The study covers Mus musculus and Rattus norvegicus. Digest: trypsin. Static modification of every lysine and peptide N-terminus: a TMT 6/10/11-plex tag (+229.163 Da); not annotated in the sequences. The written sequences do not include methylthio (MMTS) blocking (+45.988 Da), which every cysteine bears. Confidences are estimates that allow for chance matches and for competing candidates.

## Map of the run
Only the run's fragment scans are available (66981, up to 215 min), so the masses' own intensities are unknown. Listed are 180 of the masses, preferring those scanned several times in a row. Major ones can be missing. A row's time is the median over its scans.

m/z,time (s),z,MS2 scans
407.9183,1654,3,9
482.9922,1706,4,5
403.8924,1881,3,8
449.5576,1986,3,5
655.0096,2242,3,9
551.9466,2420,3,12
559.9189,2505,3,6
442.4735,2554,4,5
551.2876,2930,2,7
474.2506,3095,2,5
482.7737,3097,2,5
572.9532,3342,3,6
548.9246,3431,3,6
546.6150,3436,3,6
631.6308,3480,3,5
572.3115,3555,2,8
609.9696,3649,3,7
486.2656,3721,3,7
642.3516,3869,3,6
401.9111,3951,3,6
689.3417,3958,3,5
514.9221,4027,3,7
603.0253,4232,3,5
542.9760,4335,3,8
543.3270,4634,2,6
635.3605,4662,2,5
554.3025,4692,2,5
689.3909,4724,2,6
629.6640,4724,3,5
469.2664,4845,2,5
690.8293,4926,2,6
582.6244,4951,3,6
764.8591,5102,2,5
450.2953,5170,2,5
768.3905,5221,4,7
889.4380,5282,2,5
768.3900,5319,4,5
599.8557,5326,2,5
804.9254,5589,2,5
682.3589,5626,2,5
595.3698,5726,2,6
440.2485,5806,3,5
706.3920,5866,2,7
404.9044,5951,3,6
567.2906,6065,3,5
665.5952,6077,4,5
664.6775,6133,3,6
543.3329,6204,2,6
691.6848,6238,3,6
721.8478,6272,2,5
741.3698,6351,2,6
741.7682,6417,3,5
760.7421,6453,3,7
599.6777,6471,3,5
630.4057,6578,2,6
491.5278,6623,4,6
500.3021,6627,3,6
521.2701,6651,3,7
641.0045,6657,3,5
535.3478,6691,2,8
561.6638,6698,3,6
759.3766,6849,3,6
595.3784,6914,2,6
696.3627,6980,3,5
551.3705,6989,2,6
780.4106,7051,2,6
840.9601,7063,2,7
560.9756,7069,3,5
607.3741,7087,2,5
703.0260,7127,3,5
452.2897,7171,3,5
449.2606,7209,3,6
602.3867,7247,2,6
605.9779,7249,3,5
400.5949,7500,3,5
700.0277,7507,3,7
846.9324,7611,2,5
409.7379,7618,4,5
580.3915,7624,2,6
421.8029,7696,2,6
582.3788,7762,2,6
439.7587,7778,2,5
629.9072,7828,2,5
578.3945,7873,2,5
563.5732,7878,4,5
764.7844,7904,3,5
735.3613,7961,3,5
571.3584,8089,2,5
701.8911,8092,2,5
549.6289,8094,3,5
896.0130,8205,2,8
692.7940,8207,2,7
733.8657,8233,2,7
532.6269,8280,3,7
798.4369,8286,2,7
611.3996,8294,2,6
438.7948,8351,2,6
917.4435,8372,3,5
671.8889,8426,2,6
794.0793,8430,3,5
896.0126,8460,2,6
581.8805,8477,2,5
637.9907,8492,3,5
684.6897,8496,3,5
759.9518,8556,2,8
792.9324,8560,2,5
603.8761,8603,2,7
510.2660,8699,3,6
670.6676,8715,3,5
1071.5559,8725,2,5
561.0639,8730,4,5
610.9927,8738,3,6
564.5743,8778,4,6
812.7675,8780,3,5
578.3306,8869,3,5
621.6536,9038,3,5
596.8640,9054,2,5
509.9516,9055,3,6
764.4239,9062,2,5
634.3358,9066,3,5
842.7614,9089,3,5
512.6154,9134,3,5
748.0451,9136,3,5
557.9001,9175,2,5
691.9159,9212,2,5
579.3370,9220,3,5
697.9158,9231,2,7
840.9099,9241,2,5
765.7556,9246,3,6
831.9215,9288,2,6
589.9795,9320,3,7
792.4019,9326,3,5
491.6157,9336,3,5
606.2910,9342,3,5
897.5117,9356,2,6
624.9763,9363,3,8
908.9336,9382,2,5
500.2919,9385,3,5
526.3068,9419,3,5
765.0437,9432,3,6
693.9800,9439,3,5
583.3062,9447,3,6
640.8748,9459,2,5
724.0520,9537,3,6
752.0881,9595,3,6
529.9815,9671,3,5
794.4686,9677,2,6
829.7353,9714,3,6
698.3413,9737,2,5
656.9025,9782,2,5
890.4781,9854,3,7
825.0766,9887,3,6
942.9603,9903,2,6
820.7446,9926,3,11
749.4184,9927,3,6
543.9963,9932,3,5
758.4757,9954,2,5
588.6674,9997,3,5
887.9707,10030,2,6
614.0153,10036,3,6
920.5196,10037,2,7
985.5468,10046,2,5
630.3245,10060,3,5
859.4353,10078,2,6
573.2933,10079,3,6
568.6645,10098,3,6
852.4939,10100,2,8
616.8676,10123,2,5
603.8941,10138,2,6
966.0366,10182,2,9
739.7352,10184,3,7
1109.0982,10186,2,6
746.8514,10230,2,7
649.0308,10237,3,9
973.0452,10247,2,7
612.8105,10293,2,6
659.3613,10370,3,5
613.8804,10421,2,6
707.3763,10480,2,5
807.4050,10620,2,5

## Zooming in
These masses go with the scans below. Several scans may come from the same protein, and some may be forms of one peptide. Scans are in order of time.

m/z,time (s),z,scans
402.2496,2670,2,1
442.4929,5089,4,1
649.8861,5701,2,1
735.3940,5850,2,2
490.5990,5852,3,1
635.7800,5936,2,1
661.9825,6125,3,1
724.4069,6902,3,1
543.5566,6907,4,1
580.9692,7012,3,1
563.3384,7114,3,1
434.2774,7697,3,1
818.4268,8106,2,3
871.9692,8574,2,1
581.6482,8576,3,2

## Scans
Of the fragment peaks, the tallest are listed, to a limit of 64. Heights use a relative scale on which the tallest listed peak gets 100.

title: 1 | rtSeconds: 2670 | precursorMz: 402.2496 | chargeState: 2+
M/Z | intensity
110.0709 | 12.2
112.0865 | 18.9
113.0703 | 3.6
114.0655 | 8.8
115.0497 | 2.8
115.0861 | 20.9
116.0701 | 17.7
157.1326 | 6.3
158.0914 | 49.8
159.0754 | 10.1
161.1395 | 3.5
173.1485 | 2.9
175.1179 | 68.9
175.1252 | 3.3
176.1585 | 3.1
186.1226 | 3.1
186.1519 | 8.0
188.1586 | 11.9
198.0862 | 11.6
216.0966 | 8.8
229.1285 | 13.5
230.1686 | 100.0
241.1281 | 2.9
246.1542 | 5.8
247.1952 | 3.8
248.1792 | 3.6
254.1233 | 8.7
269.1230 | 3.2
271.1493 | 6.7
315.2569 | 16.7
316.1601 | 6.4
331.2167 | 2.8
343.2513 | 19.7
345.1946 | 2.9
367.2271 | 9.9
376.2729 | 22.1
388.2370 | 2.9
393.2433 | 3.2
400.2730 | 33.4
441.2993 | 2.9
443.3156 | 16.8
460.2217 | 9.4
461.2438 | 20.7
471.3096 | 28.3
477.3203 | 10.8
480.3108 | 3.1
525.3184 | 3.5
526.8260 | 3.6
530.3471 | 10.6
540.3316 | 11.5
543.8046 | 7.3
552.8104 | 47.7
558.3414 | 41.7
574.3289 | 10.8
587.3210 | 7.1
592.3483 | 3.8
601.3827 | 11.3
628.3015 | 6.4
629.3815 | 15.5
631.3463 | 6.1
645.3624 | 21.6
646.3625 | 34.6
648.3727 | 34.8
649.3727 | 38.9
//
Putative IDs: unidentified

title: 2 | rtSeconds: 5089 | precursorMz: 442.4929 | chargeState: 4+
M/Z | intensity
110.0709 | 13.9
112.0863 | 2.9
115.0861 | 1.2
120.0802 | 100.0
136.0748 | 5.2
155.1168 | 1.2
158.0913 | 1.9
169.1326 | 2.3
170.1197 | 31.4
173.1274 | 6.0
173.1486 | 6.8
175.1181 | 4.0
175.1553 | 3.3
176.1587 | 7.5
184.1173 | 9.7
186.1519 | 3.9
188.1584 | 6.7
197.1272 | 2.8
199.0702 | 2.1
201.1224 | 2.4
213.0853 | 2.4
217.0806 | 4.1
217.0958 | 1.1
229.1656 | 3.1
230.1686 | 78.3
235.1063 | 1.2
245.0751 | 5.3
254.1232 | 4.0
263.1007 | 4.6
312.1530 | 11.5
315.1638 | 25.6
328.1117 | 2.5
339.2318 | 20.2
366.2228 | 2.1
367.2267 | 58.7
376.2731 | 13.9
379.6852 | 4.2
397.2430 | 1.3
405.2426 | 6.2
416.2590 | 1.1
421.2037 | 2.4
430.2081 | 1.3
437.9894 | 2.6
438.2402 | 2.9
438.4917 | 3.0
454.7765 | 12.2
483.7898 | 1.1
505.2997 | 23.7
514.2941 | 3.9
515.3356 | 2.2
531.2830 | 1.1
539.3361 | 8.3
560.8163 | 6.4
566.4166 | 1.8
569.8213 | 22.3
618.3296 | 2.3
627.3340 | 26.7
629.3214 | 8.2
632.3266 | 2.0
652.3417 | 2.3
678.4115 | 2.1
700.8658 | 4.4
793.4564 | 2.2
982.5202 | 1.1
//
Putative IDs:
1. HFDETVNRYK | very high, 99%
Protein: Dolichyl-diphosphooligosaccharide--protein glycosyltransferase subunit 1 (Rpn1, P07153, Rattus norvegicus)
Fragment assignments: y1 (376.2731), y2 (539.3361), y4 2+ (405.2426), y5 2+ (454.7765), y6 2+ (505.2997), y7 2+ (569.8213), y8 2+ (627.3340), y9 2+ (700.8658), b1 (367.2267), b1 2+ (184.1173), b2 (514.2941), b3 (629.3214), b3 2+ (315.1638), b4 2+ (379.6852), b5 2+ (430.2081), y3-NH3 (678.4115), y7-H2O 2+ (560.8163), y8-H2O 2+ (618.3296), b5-H2O 2+ (421.2037), a1 (339.2318), precursor-H2O 4+ (437.9894), precursor-NH3 4+ (438.2402), int. TV-CO (173.1274), int. TV (201.1224), int. DE-CO (217.0806), int. FD-CO (235.1063), int. DE (245.0751), int. FD (263.1007), immonium H (110.0709), immonium R-NH3 (112.0863), immonium F (120.0802), immonium Y (136.0748), cleaved tag (230.1686), precursor-NH3 4+ M+1 (438.4917)

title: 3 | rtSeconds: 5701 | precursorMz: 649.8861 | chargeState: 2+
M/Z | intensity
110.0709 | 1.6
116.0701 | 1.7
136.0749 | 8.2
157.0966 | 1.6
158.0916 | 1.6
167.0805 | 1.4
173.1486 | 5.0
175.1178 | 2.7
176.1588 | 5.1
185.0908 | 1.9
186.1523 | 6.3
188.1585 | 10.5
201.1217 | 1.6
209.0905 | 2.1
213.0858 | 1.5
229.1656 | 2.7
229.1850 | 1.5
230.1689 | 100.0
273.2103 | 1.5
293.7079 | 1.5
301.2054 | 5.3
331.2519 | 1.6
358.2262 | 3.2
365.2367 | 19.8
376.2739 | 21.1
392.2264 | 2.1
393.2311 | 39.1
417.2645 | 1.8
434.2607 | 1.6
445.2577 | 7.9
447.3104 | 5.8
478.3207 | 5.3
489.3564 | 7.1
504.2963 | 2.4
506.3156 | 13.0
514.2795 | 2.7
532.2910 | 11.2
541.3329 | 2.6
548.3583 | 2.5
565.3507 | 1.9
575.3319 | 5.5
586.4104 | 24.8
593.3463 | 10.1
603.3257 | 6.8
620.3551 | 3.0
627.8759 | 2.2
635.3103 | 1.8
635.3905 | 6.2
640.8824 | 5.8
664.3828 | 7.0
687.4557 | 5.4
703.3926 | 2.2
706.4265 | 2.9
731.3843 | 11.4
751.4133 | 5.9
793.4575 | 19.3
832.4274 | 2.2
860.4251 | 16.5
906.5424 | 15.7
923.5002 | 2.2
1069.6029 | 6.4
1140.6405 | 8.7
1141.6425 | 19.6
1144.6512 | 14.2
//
Putative IDs:
1. YISASTAK | very high, 99%
Protein: tRNA (guanine(27)-N(2))-dimethyltransferase (Trmt1l, Q496Z9, Rattus norvegicus)
Fragment assignments: y1 (376.2739), y2 (447.3104), y3 (548.3583), y4 (635.3905), y5 (706.4265), y6 (793.4575), y7 (906.5424), b1 (393.2311), b2 (506.3156), b3 (593.3463), b4 (664.3828), b5 (751.4133), b7 (923.5002), y7-NH3 2+ (445.2577), b3-H2O (575.3319), a1 (365.2367), a2 (478.3207), a3 (565.3507), precursor-H2O 2+ (640.8824), immonium Y (136.0749), cleaved tag (230.1689)

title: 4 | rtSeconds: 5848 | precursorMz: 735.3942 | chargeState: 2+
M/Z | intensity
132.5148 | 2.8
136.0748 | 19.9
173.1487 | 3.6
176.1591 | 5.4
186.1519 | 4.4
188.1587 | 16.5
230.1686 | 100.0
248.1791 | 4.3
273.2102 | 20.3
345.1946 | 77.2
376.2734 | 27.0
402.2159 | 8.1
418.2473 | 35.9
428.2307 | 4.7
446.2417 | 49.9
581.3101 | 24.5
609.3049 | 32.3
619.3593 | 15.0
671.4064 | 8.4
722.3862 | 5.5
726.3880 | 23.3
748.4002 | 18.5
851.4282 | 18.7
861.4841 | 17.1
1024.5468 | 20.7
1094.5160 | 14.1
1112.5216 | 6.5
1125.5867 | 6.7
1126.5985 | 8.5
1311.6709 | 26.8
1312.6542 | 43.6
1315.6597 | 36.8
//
Putative IDs:
1. DTYLENEK | low, 50%
2. DTYIENEK | low, 50%
These differ only by I and L, which have the same mass.
Protein: Dolichyl-diphosphooligosaccharide--protein glycosyltransferase subunit 1 (Rpn1, P07153, Rattus norvegicus)
Fragment assignments (first sequence): y1 (376.2734), y3 (619.3593), y4 (748.4002), y5 (861.4841), y6 (1024.5468), y7 (1125.5867), b1 (345.1946), b2 (446.2417), b3 (609.3049), b4 (722.3862), b5 (851.4282), b7 (1094.5160), b2-H2O (428.2307), a2 (418.2473), a3 (581.3101), precursor-H2O 2+ (726.3880), immonium Y (136.0748), cleaved tag (230.1686), y7 M+1 (1126.5985)

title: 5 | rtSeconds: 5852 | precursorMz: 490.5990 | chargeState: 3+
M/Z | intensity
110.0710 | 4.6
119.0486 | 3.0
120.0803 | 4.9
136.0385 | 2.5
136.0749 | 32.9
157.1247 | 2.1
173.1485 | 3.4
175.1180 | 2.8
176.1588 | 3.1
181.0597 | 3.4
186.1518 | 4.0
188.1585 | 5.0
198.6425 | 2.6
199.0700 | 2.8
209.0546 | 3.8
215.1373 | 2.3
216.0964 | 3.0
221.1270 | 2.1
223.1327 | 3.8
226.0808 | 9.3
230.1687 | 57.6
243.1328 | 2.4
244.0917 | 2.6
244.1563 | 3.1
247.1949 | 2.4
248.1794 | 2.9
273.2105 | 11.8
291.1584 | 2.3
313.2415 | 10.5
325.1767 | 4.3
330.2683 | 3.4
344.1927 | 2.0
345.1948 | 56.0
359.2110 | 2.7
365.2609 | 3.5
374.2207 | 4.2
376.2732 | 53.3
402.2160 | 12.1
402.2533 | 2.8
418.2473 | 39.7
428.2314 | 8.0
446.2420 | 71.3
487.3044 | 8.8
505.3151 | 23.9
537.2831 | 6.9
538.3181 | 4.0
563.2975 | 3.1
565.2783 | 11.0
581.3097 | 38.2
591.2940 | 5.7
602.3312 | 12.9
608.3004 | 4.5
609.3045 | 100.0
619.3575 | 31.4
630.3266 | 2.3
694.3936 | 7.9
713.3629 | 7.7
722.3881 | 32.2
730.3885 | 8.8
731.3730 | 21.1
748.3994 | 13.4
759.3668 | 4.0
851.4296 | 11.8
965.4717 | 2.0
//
Putative IDs:
1. DTYLENEK | low, 50%
2. DTYIENEK | low, 50%
These differ only by I and L, which have the same mass.
Protein: Dolichyl-diphosphooligosaccharide--protein glycosyltransferase subunit 1 (Rpn1, P07153, Rattus norvegicus)
Fragment assignments (first sequence): y1 (376.2732), y2 (505.3151), y3 (619.3575), y4 (748.3994), y7 2+ (563.2975), b1 (345.1948), b2 (446.2420), b3 (609.3045), b4 (722.3881), b5 (851.4296), b6 (965.4717), y2-H2O (487.3044), y2-H2O 2+ (244.1563), y3-NH3 (602.3312), y4-H2O (730.3885), y4-NH3 (731.3730), b2-H2O (428.2314), b3-H2O (591.2940), a2 (418.2473), a3 (581.3097), a4 (694.3936), int. LE-CO (215.1373), int. EN-CO (216.0964), int. EN-H2O (226.0808), int. LE (243.1328), int. EN (244.0917), immonium Y (136.0749), cleaved tag (230.1687)

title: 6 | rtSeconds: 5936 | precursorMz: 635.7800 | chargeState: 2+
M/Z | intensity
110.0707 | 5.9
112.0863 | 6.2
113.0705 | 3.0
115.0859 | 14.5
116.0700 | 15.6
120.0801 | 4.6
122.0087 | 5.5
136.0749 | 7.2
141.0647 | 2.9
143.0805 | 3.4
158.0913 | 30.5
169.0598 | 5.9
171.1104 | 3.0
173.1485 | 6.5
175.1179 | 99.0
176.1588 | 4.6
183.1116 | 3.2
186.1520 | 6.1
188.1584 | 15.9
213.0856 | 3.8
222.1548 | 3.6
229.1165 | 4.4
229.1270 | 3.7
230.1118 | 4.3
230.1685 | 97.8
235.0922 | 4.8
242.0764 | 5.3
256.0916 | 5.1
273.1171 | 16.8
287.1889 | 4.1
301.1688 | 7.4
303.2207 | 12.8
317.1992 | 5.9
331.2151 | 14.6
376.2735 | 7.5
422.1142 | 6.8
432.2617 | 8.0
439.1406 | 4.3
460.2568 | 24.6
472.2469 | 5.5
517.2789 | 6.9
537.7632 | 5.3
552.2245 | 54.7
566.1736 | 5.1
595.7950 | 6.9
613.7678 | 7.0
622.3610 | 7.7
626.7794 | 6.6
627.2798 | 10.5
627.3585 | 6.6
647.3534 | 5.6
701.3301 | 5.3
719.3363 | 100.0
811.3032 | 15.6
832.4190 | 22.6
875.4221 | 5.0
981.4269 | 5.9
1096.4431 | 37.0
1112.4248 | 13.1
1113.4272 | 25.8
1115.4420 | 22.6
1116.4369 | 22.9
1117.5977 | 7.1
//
Putative IDs:
1. TEGSDLCDR | very high, 99%
Protein: Dolichyl-diphosphooligosaccharide--protein glycosyltransferase subunit 1 (Rpn1, P07153, Rattus norvegicus)
Fragment assignments: y1 (175.1179), y3 (439.1406), y4 (552.2245), y7 (811.3032), b1 (331.2151), b2 (460.2568), b3 (517.2789), b5 (719.3363), b6 (832.4190), b8 (1096.4431), y1-NH3 (158.0913), y2-NH3 (273.1171), y3-NH3 (422.1142), b5-H2O (701.3301), a1 (303.2207), a2 (432.2617), precursor-H2O 2+ (626.7794), int. DL (229.1165), immonium R-NH3 (112.0863), cleaved tag (230.1685)

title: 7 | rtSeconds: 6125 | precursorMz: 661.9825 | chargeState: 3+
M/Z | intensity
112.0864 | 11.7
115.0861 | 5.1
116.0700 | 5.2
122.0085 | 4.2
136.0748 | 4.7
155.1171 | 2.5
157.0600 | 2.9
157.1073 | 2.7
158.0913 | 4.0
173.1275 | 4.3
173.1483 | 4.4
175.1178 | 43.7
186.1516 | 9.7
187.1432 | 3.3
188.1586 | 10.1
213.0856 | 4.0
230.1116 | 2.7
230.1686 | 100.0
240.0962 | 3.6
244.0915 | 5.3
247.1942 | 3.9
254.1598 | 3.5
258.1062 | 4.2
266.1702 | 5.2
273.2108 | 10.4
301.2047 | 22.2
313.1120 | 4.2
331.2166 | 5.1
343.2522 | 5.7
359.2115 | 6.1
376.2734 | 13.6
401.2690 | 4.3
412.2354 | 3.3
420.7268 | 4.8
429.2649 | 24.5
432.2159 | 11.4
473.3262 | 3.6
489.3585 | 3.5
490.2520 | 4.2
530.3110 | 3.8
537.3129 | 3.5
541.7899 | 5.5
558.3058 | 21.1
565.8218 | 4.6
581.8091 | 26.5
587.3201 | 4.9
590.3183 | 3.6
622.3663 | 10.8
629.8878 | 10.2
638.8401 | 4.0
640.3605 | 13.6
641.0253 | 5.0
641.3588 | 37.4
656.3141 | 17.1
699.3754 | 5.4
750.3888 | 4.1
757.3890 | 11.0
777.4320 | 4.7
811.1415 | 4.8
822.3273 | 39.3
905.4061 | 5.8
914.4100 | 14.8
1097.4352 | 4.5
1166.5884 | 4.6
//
Putative IDs:
1. AQECDSSTLNESIRR | very high, 99%
Protein: Protein YIPF6 (Yipf6, Q4QQU5, Rattus norvegicus)
Fragment assignments: y1 (175.1178), y2 (331.2166), y4 2+ (266.1702), y10 2+ (581.8091), b1 (301.2047), b2 (429.2649), b3 (558.3058), b5 (822.3273), b8 (1097.4352), b14 2+ (905.4061), y1-H2O (157.1073), y1-NH3 (158.0913), y6-NH3 (757.3890), b2-NH3 (412.2354), a1 (273.2108), a2 (401.2690), a3 (530.3110), precursor-NH3 3+ (656.3141), immonium R-NH3 (112.0864), cleaved tag (230.1686)

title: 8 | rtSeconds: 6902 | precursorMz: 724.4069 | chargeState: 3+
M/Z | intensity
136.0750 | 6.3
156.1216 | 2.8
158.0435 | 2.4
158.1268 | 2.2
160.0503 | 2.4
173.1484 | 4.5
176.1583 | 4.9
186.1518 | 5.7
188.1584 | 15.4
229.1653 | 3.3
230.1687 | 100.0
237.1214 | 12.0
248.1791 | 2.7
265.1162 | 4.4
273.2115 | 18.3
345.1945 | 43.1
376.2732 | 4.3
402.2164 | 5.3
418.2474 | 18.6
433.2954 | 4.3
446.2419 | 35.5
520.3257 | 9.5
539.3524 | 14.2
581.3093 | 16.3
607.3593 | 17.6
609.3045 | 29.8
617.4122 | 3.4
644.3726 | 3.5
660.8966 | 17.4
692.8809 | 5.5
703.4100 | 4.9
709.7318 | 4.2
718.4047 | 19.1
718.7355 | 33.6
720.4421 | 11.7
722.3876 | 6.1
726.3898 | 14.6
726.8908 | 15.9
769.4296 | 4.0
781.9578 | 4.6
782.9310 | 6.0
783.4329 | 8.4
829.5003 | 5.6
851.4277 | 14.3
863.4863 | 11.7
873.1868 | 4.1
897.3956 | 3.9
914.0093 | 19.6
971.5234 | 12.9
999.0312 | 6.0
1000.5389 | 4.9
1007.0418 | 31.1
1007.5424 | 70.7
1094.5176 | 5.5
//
Putative IDs:
1. DTYLENEKLSSGK | low, 50%
2. DTYIENEKLSSGK | low, 50%
These differ only by I and L, which have the same mass.
Protein: Dolichyl-diphosphooligosaccharide--protein glycosyltransferase subunit 1 (Rpn1, P07153, Rattus norvegicus)
Fragment assignments (first sequence): y1 (376.2732), y2 (433.2954), y3 (520.3257), y4 (607.3593), y5 (720.4421), y6 2+ (539.3524), y8 2+ (660.8966), y10 2+ (781.9578), y11 2+ (863.4863), y12 2+ (914.0093), b1 (345.1945), b2 (446.2419), b3 (609.3045), b4 (722.3876), b5 (851.4277), b7 (1094.5176), b8 2+ (726.3898), b9 2+ (782.9310), y5-NH3 (703.4100), a2 (418.2474), a3 (581.3093), precursor-H2O 3+ (718.4047), precursor-NH3 3+ (718.7355), int. TY-CO (237.1214), int. TY (265.1162), immonium Y (136.0750), cleaved tag (230.1687), b8 2+ M+1 (726.8908), b9 2+ M+1 (783.4329)

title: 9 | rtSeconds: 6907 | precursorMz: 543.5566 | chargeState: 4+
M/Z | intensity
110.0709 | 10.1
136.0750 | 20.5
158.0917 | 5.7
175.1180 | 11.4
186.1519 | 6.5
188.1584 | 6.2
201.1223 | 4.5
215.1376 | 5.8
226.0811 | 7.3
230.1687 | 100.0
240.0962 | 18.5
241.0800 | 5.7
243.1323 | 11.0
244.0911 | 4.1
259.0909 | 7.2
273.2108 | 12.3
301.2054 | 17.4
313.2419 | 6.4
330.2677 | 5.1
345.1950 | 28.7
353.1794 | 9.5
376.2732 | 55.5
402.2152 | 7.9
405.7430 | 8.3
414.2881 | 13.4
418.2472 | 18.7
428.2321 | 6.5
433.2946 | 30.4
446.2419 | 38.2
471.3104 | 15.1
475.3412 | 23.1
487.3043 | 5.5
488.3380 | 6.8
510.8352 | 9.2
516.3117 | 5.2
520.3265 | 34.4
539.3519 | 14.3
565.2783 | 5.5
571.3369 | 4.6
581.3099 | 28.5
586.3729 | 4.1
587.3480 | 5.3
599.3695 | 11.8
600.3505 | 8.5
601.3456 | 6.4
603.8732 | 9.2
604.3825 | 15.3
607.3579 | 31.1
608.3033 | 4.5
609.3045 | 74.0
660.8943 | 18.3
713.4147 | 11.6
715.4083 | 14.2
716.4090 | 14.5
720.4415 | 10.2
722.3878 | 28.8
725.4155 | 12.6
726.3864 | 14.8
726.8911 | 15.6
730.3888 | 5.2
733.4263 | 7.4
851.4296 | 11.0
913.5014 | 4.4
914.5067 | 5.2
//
Putative IDs:
1. DTYLENEKLSSGK | low, 50%
2. DTYIENEKLSSGK | low, 50%
These differ only by I and L, which have the same mass.
Protein: Dolichyl-diphosphooligosaccharide--protein glycosyltransferase subunit 1 (Rpn1, P07153, Rattus norvegicus)
Fragment assignments (first sequence): y1 (376.2732), y2 (433.2946), y3 (520.3265), y4 (607.3579), y5 (720.4415), y6 2+ (539.3519), y7 2+ (603.8732), y8 2+ (660.8943), y9 2+ (725.4155), b1 (345.1950), b2 (446.2419), b3 (609.3045), b4 (722.3878), b5 (851.4296), b8 2+ (726.3864), y9-H2O 2+ (716.4090), b2-H2O (428.2321), a2 (418.2472), a3 (581.3099), int. LS (201.1223), int. LE-CO (215.1376), int. EN-H2O (226.0811), int. LE (243.1323), int. EN (244.0911), int. EK (487.3043), int. NEK (601.3456), int. ENEK (730.3888), immonium Y (136.0750), cleaved tag (230.1687), b8 2+ M+1 (726.8911)
Probably mixed in: ALGQNPTQAEVLR, charge 3, m/z 542.64; its peaks: y1 (175.1180), b2 (414.2881), b3 (471.3104), y4 (516.3117), y5 (587.3480), b4 (599.3695), b5 (713.4147), y6 (715.4083), y8 (913.5014)

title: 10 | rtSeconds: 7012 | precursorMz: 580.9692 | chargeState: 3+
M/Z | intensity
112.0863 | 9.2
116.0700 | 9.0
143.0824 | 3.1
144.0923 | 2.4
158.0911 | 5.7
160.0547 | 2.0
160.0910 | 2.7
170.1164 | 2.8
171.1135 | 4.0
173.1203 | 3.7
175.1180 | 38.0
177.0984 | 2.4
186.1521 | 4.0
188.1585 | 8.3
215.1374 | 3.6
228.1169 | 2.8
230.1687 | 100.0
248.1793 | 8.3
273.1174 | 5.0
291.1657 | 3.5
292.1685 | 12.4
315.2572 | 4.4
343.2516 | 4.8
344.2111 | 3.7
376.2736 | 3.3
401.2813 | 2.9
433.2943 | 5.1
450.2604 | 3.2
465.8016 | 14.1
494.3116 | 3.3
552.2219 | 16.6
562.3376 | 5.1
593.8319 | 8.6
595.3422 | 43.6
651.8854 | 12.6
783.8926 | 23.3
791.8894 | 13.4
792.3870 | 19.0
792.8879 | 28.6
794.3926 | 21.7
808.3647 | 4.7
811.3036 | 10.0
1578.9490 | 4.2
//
Compared with scan 6, this peptide measures about 470.34 Da heavier. Recurring here: that scan's y1, y4 and y7.
Putative IDs:
1. LKTEGSDLCDR | very high, 99%
Protein: Dolichyl-diphosphooligosaccharide--protein glycosyltransferase subunit 1 (Rpn1, P07153, Rattus norvegicus)
Fragment assignments: y1 (175.1180), y4 (552.2219), y7 (811.3036), b1 (343.2516), b3 2+ (401.2813), b4 2+ (465.8016), b5 2+ (494.3116), b7 2+ (595.3422), b8 2+ (651.8854), b10 2+ (783.8926), y1-NH3 (158.0911), y2-NH3 (273.1174), a1 (315.2572), immonium R-NH3 (112.0863), cleaved tag (230.1687)

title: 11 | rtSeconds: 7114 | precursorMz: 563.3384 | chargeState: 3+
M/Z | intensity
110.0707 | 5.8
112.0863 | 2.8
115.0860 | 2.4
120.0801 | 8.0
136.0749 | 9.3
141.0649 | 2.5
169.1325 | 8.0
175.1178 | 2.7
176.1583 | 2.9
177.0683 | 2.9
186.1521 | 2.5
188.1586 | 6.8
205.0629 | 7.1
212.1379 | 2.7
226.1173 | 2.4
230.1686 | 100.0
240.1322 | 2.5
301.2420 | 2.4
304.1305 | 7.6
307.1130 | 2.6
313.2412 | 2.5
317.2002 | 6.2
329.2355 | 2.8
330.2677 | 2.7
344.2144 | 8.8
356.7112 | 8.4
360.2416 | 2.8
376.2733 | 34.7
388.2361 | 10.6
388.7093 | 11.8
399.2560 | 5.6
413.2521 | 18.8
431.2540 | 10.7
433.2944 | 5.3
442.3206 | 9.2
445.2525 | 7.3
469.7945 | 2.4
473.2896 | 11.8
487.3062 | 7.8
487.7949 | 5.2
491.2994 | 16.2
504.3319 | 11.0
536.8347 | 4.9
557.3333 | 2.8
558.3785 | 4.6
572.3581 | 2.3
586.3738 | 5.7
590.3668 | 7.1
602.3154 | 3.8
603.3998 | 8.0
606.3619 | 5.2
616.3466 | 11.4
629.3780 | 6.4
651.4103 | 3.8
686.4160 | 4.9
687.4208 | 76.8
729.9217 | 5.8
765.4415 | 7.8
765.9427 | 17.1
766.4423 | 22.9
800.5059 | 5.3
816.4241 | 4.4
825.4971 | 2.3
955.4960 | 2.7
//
Putative IDs:
1. SAVEAERLVAGK | very high, 99%
Protein: Dolichyl-diphosphooligosaccharide--protein glycosyltransferase subunit 1 (Rpn1, P07153, Rattus norvegicus)
Fragment assignments: y1 (376.2733), y2 (433.2944), y3 (504.3319), y4 (603.3998), y8 2+ (536.8347), b1 (317.2002), b2 (388.2361), b3 (487.3062), b4 (616.3466), b6 (816.4241), y4-NH3 (586.3738), b7-NH3 (955.4960), a2 (360.2416), precursor-H2O 3+ (557.3333), immonium R-NH3 (112.0863), cleaved tag (230.1686)

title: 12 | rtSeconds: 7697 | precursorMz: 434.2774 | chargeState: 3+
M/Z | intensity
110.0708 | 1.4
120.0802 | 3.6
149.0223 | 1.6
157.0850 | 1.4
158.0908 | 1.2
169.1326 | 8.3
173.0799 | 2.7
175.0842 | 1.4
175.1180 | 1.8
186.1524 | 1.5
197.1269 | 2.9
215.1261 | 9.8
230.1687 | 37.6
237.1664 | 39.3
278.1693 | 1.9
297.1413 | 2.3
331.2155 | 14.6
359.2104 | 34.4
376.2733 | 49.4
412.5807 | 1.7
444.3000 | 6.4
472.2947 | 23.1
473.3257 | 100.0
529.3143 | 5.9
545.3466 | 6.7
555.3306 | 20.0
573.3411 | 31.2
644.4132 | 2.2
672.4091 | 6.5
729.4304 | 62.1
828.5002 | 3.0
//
Putative IDs: not identified

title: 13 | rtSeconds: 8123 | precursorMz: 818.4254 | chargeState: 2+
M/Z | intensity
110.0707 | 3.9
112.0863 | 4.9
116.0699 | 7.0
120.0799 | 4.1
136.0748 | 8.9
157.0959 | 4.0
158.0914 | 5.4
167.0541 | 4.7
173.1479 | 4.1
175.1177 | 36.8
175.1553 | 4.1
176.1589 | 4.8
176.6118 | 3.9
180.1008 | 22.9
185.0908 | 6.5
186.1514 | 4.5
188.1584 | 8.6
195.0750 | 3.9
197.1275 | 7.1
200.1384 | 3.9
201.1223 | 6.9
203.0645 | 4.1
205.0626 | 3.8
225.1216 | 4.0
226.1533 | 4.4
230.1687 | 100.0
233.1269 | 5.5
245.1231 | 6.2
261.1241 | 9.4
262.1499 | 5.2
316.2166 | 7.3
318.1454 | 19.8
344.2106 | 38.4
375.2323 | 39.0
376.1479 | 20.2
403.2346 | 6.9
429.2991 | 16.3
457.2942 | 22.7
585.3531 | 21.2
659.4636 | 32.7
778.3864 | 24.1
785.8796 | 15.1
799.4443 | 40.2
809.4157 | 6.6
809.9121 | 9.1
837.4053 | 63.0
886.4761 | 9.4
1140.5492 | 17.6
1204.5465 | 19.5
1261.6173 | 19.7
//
Putative IDs:
1. NIQVDSPYDISR | very high, 99%
Protein: Dolichyl-diphosphooligosaccharide--protein glycosyltransferase subunit 1 (Rpn1, P07153, Rattus norvegicus)
Fragment assignments: y1 (175.1177), y2 (262.1499), y3 (375.2323), y7 (837.4053), b1 (344.2106), b2 (457.2942), b3 (585.3531), b5 (799.4443), b6 (886.4761), b9 (1261.6173), y1-NH3 (158.0914), y2-NH3 (245.1231), a1 (316.2166), a2 (429.2991), precursor-H2O 2+ (809.4157), precursor-NH3 2+ (809.9121), int. SP-CO (157.0959), int. SP (185.0908), int. IS (201.1223), int. DS (203.0645), int. PY-CO (233.1269), int. PY (261.1241), int. PYD (376.1479), immonium R-NH3 (112.0863), immonium Y (136.0748), cleaved tag (230.1687)

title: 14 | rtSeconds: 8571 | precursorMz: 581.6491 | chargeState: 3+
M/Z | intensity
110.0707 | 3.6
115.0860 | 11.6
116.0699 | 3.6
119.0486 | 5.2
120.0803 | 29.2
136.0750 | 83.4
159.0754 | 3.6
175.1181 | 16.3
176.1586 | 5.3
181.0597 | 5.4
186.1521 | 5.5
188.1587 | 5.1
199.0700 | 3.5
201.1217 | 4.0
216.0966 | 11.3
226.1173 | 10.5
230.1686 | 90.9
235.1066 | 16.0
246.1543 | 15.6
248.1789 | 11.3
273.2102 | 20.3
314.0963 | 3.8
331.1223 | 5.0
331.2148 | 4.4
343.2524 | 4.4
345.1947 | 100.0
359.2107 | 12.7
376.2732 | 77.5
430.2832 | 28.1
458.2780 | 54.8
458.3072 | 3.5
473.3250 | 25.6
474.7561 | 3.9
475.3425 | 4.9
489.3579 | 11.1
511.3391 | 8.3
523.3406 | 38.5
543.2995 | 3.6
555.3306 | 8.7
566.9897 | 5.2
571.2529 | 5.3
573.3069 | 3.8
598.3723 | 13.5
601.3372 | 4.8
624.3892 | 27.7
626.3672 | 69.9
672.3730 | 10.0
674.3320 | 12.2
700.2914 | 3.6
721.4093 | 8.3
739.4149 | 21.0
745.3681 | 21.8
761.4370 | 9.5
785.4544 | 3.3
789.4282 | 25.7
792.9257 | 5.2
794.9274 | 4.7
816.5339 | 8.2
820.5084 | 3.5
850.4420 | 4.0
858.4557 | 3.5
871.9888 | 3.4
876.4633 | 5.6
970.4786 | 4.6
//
Putative IDs:
1. DIPAYSQDTFK | very high, 99%
Protein: Dolichyl-diphosphooligosaccharide--protein glycosyltransferase subunit 1 (Rpn1, P07153, Rattus norvegicus)
Fragment assignments: y1 (376.2732), y2 (523.3406), y3 (624.3892), y4 (739.4149), b1 (345.1947), b2 (458.2780), b3 (555.3306), b4 (626.3672), b5 (789.4282), b6 (876.4633), y4-H2O (721.4093), y5-NH3 (850.4420), b6-H2O (858.4557), a2 (430.2832), a4 (598.3723), a5 (761.4370), int. SQ (216.0966), int. AY (235.1066), int. SQD (331.1223), immonium F (120.0803), immonium Y (136.0750), cleaved tag (230.1686)

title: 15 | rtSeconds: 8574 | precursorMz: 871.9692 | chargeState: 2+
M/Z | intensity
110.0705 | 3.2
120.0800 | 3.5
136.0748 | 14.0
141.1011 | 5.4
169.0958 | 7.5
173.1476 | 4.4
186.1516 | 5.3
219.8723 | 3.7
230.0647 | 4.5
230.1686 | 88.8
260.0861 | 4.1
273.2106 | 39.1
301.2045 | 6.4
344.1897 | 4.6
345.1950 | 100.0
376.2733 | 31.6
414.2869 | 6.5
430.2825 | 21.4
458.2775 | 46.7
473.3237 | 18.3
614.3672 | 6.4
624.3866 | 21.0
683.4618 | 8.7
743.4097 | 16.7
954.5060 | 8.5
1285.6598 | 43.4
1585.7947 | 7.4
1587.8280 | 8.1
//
The same neutral mass as scan 14, at another charge and at about the same time. The peaks in common include that scan's b1, b2, y1 and y3.
Putative IDs:
1. DIPAYSQDTFK | very high, 99%
Protein: Dolichyl-diphosphooligosaccharide--protein glycosyltransferase subunit 1 (Rpn1, P07153, Rattus norvegicus)
Fragment assignments: y1 (376.2733), y3 (624.3866), y6 (954.5060), y9 (1285.6598), b1 (345.1950), b2 (458.2775), a2 (430.2825), int. PA-CO (141.1011), int. PA (169.0958), immonium F (120.0800), immonium Y (136.0748), cleaved tag (230.1686)

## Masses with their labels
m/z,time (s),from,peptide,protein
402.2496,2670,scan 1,unassigned,-
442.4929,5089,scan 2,HFDETVNRYK,Rpn1
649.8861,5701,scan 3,YISASTAK,Trmt1l
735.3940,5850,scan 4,DTYLENEK (I or L uncertain),Rpn1
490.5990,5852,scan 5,DTYLENEK (I or L uncertain),Rpn1
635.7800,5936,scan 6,TEGSDLCDR,Rpn1
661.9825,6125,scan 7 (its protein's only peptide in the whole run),AQECDSSTLNESIRR,Yipf6 (rests on one peptide)
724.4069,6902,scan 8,DTYLENEKLSSGK (I or L uncertain),Rpn1
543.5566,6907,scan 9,DTYLENEKLSSGK (I or L uncertain),Rpn1
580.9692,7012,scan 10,LKTEGSDLCDR,Rpn1
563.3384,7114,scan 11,SAVEAERLVAGK,Rpn1
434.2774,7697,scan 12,unassigned,-
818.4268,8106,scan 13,NIQVDSPYDISR,Rpn1
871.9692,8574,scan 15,DIPAYSQDTFK,Rpn1
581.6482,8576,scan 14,DIPAYSQDTFK,Rpn1

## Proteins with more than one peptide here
- Scans 2, 4, 5, 6, 8, 9, 10, 11, 13, 14 and 15: 8 peptides of Dolichyl-diphosphooligosaccharide--protein glycosyltransferase subunit 1 (Rpn1, P07153, Rattus norvegicus). These scans cover residues 203-213, 378-389, 493-502, 535-545, 563-574 and 578-590 of its 605 residues.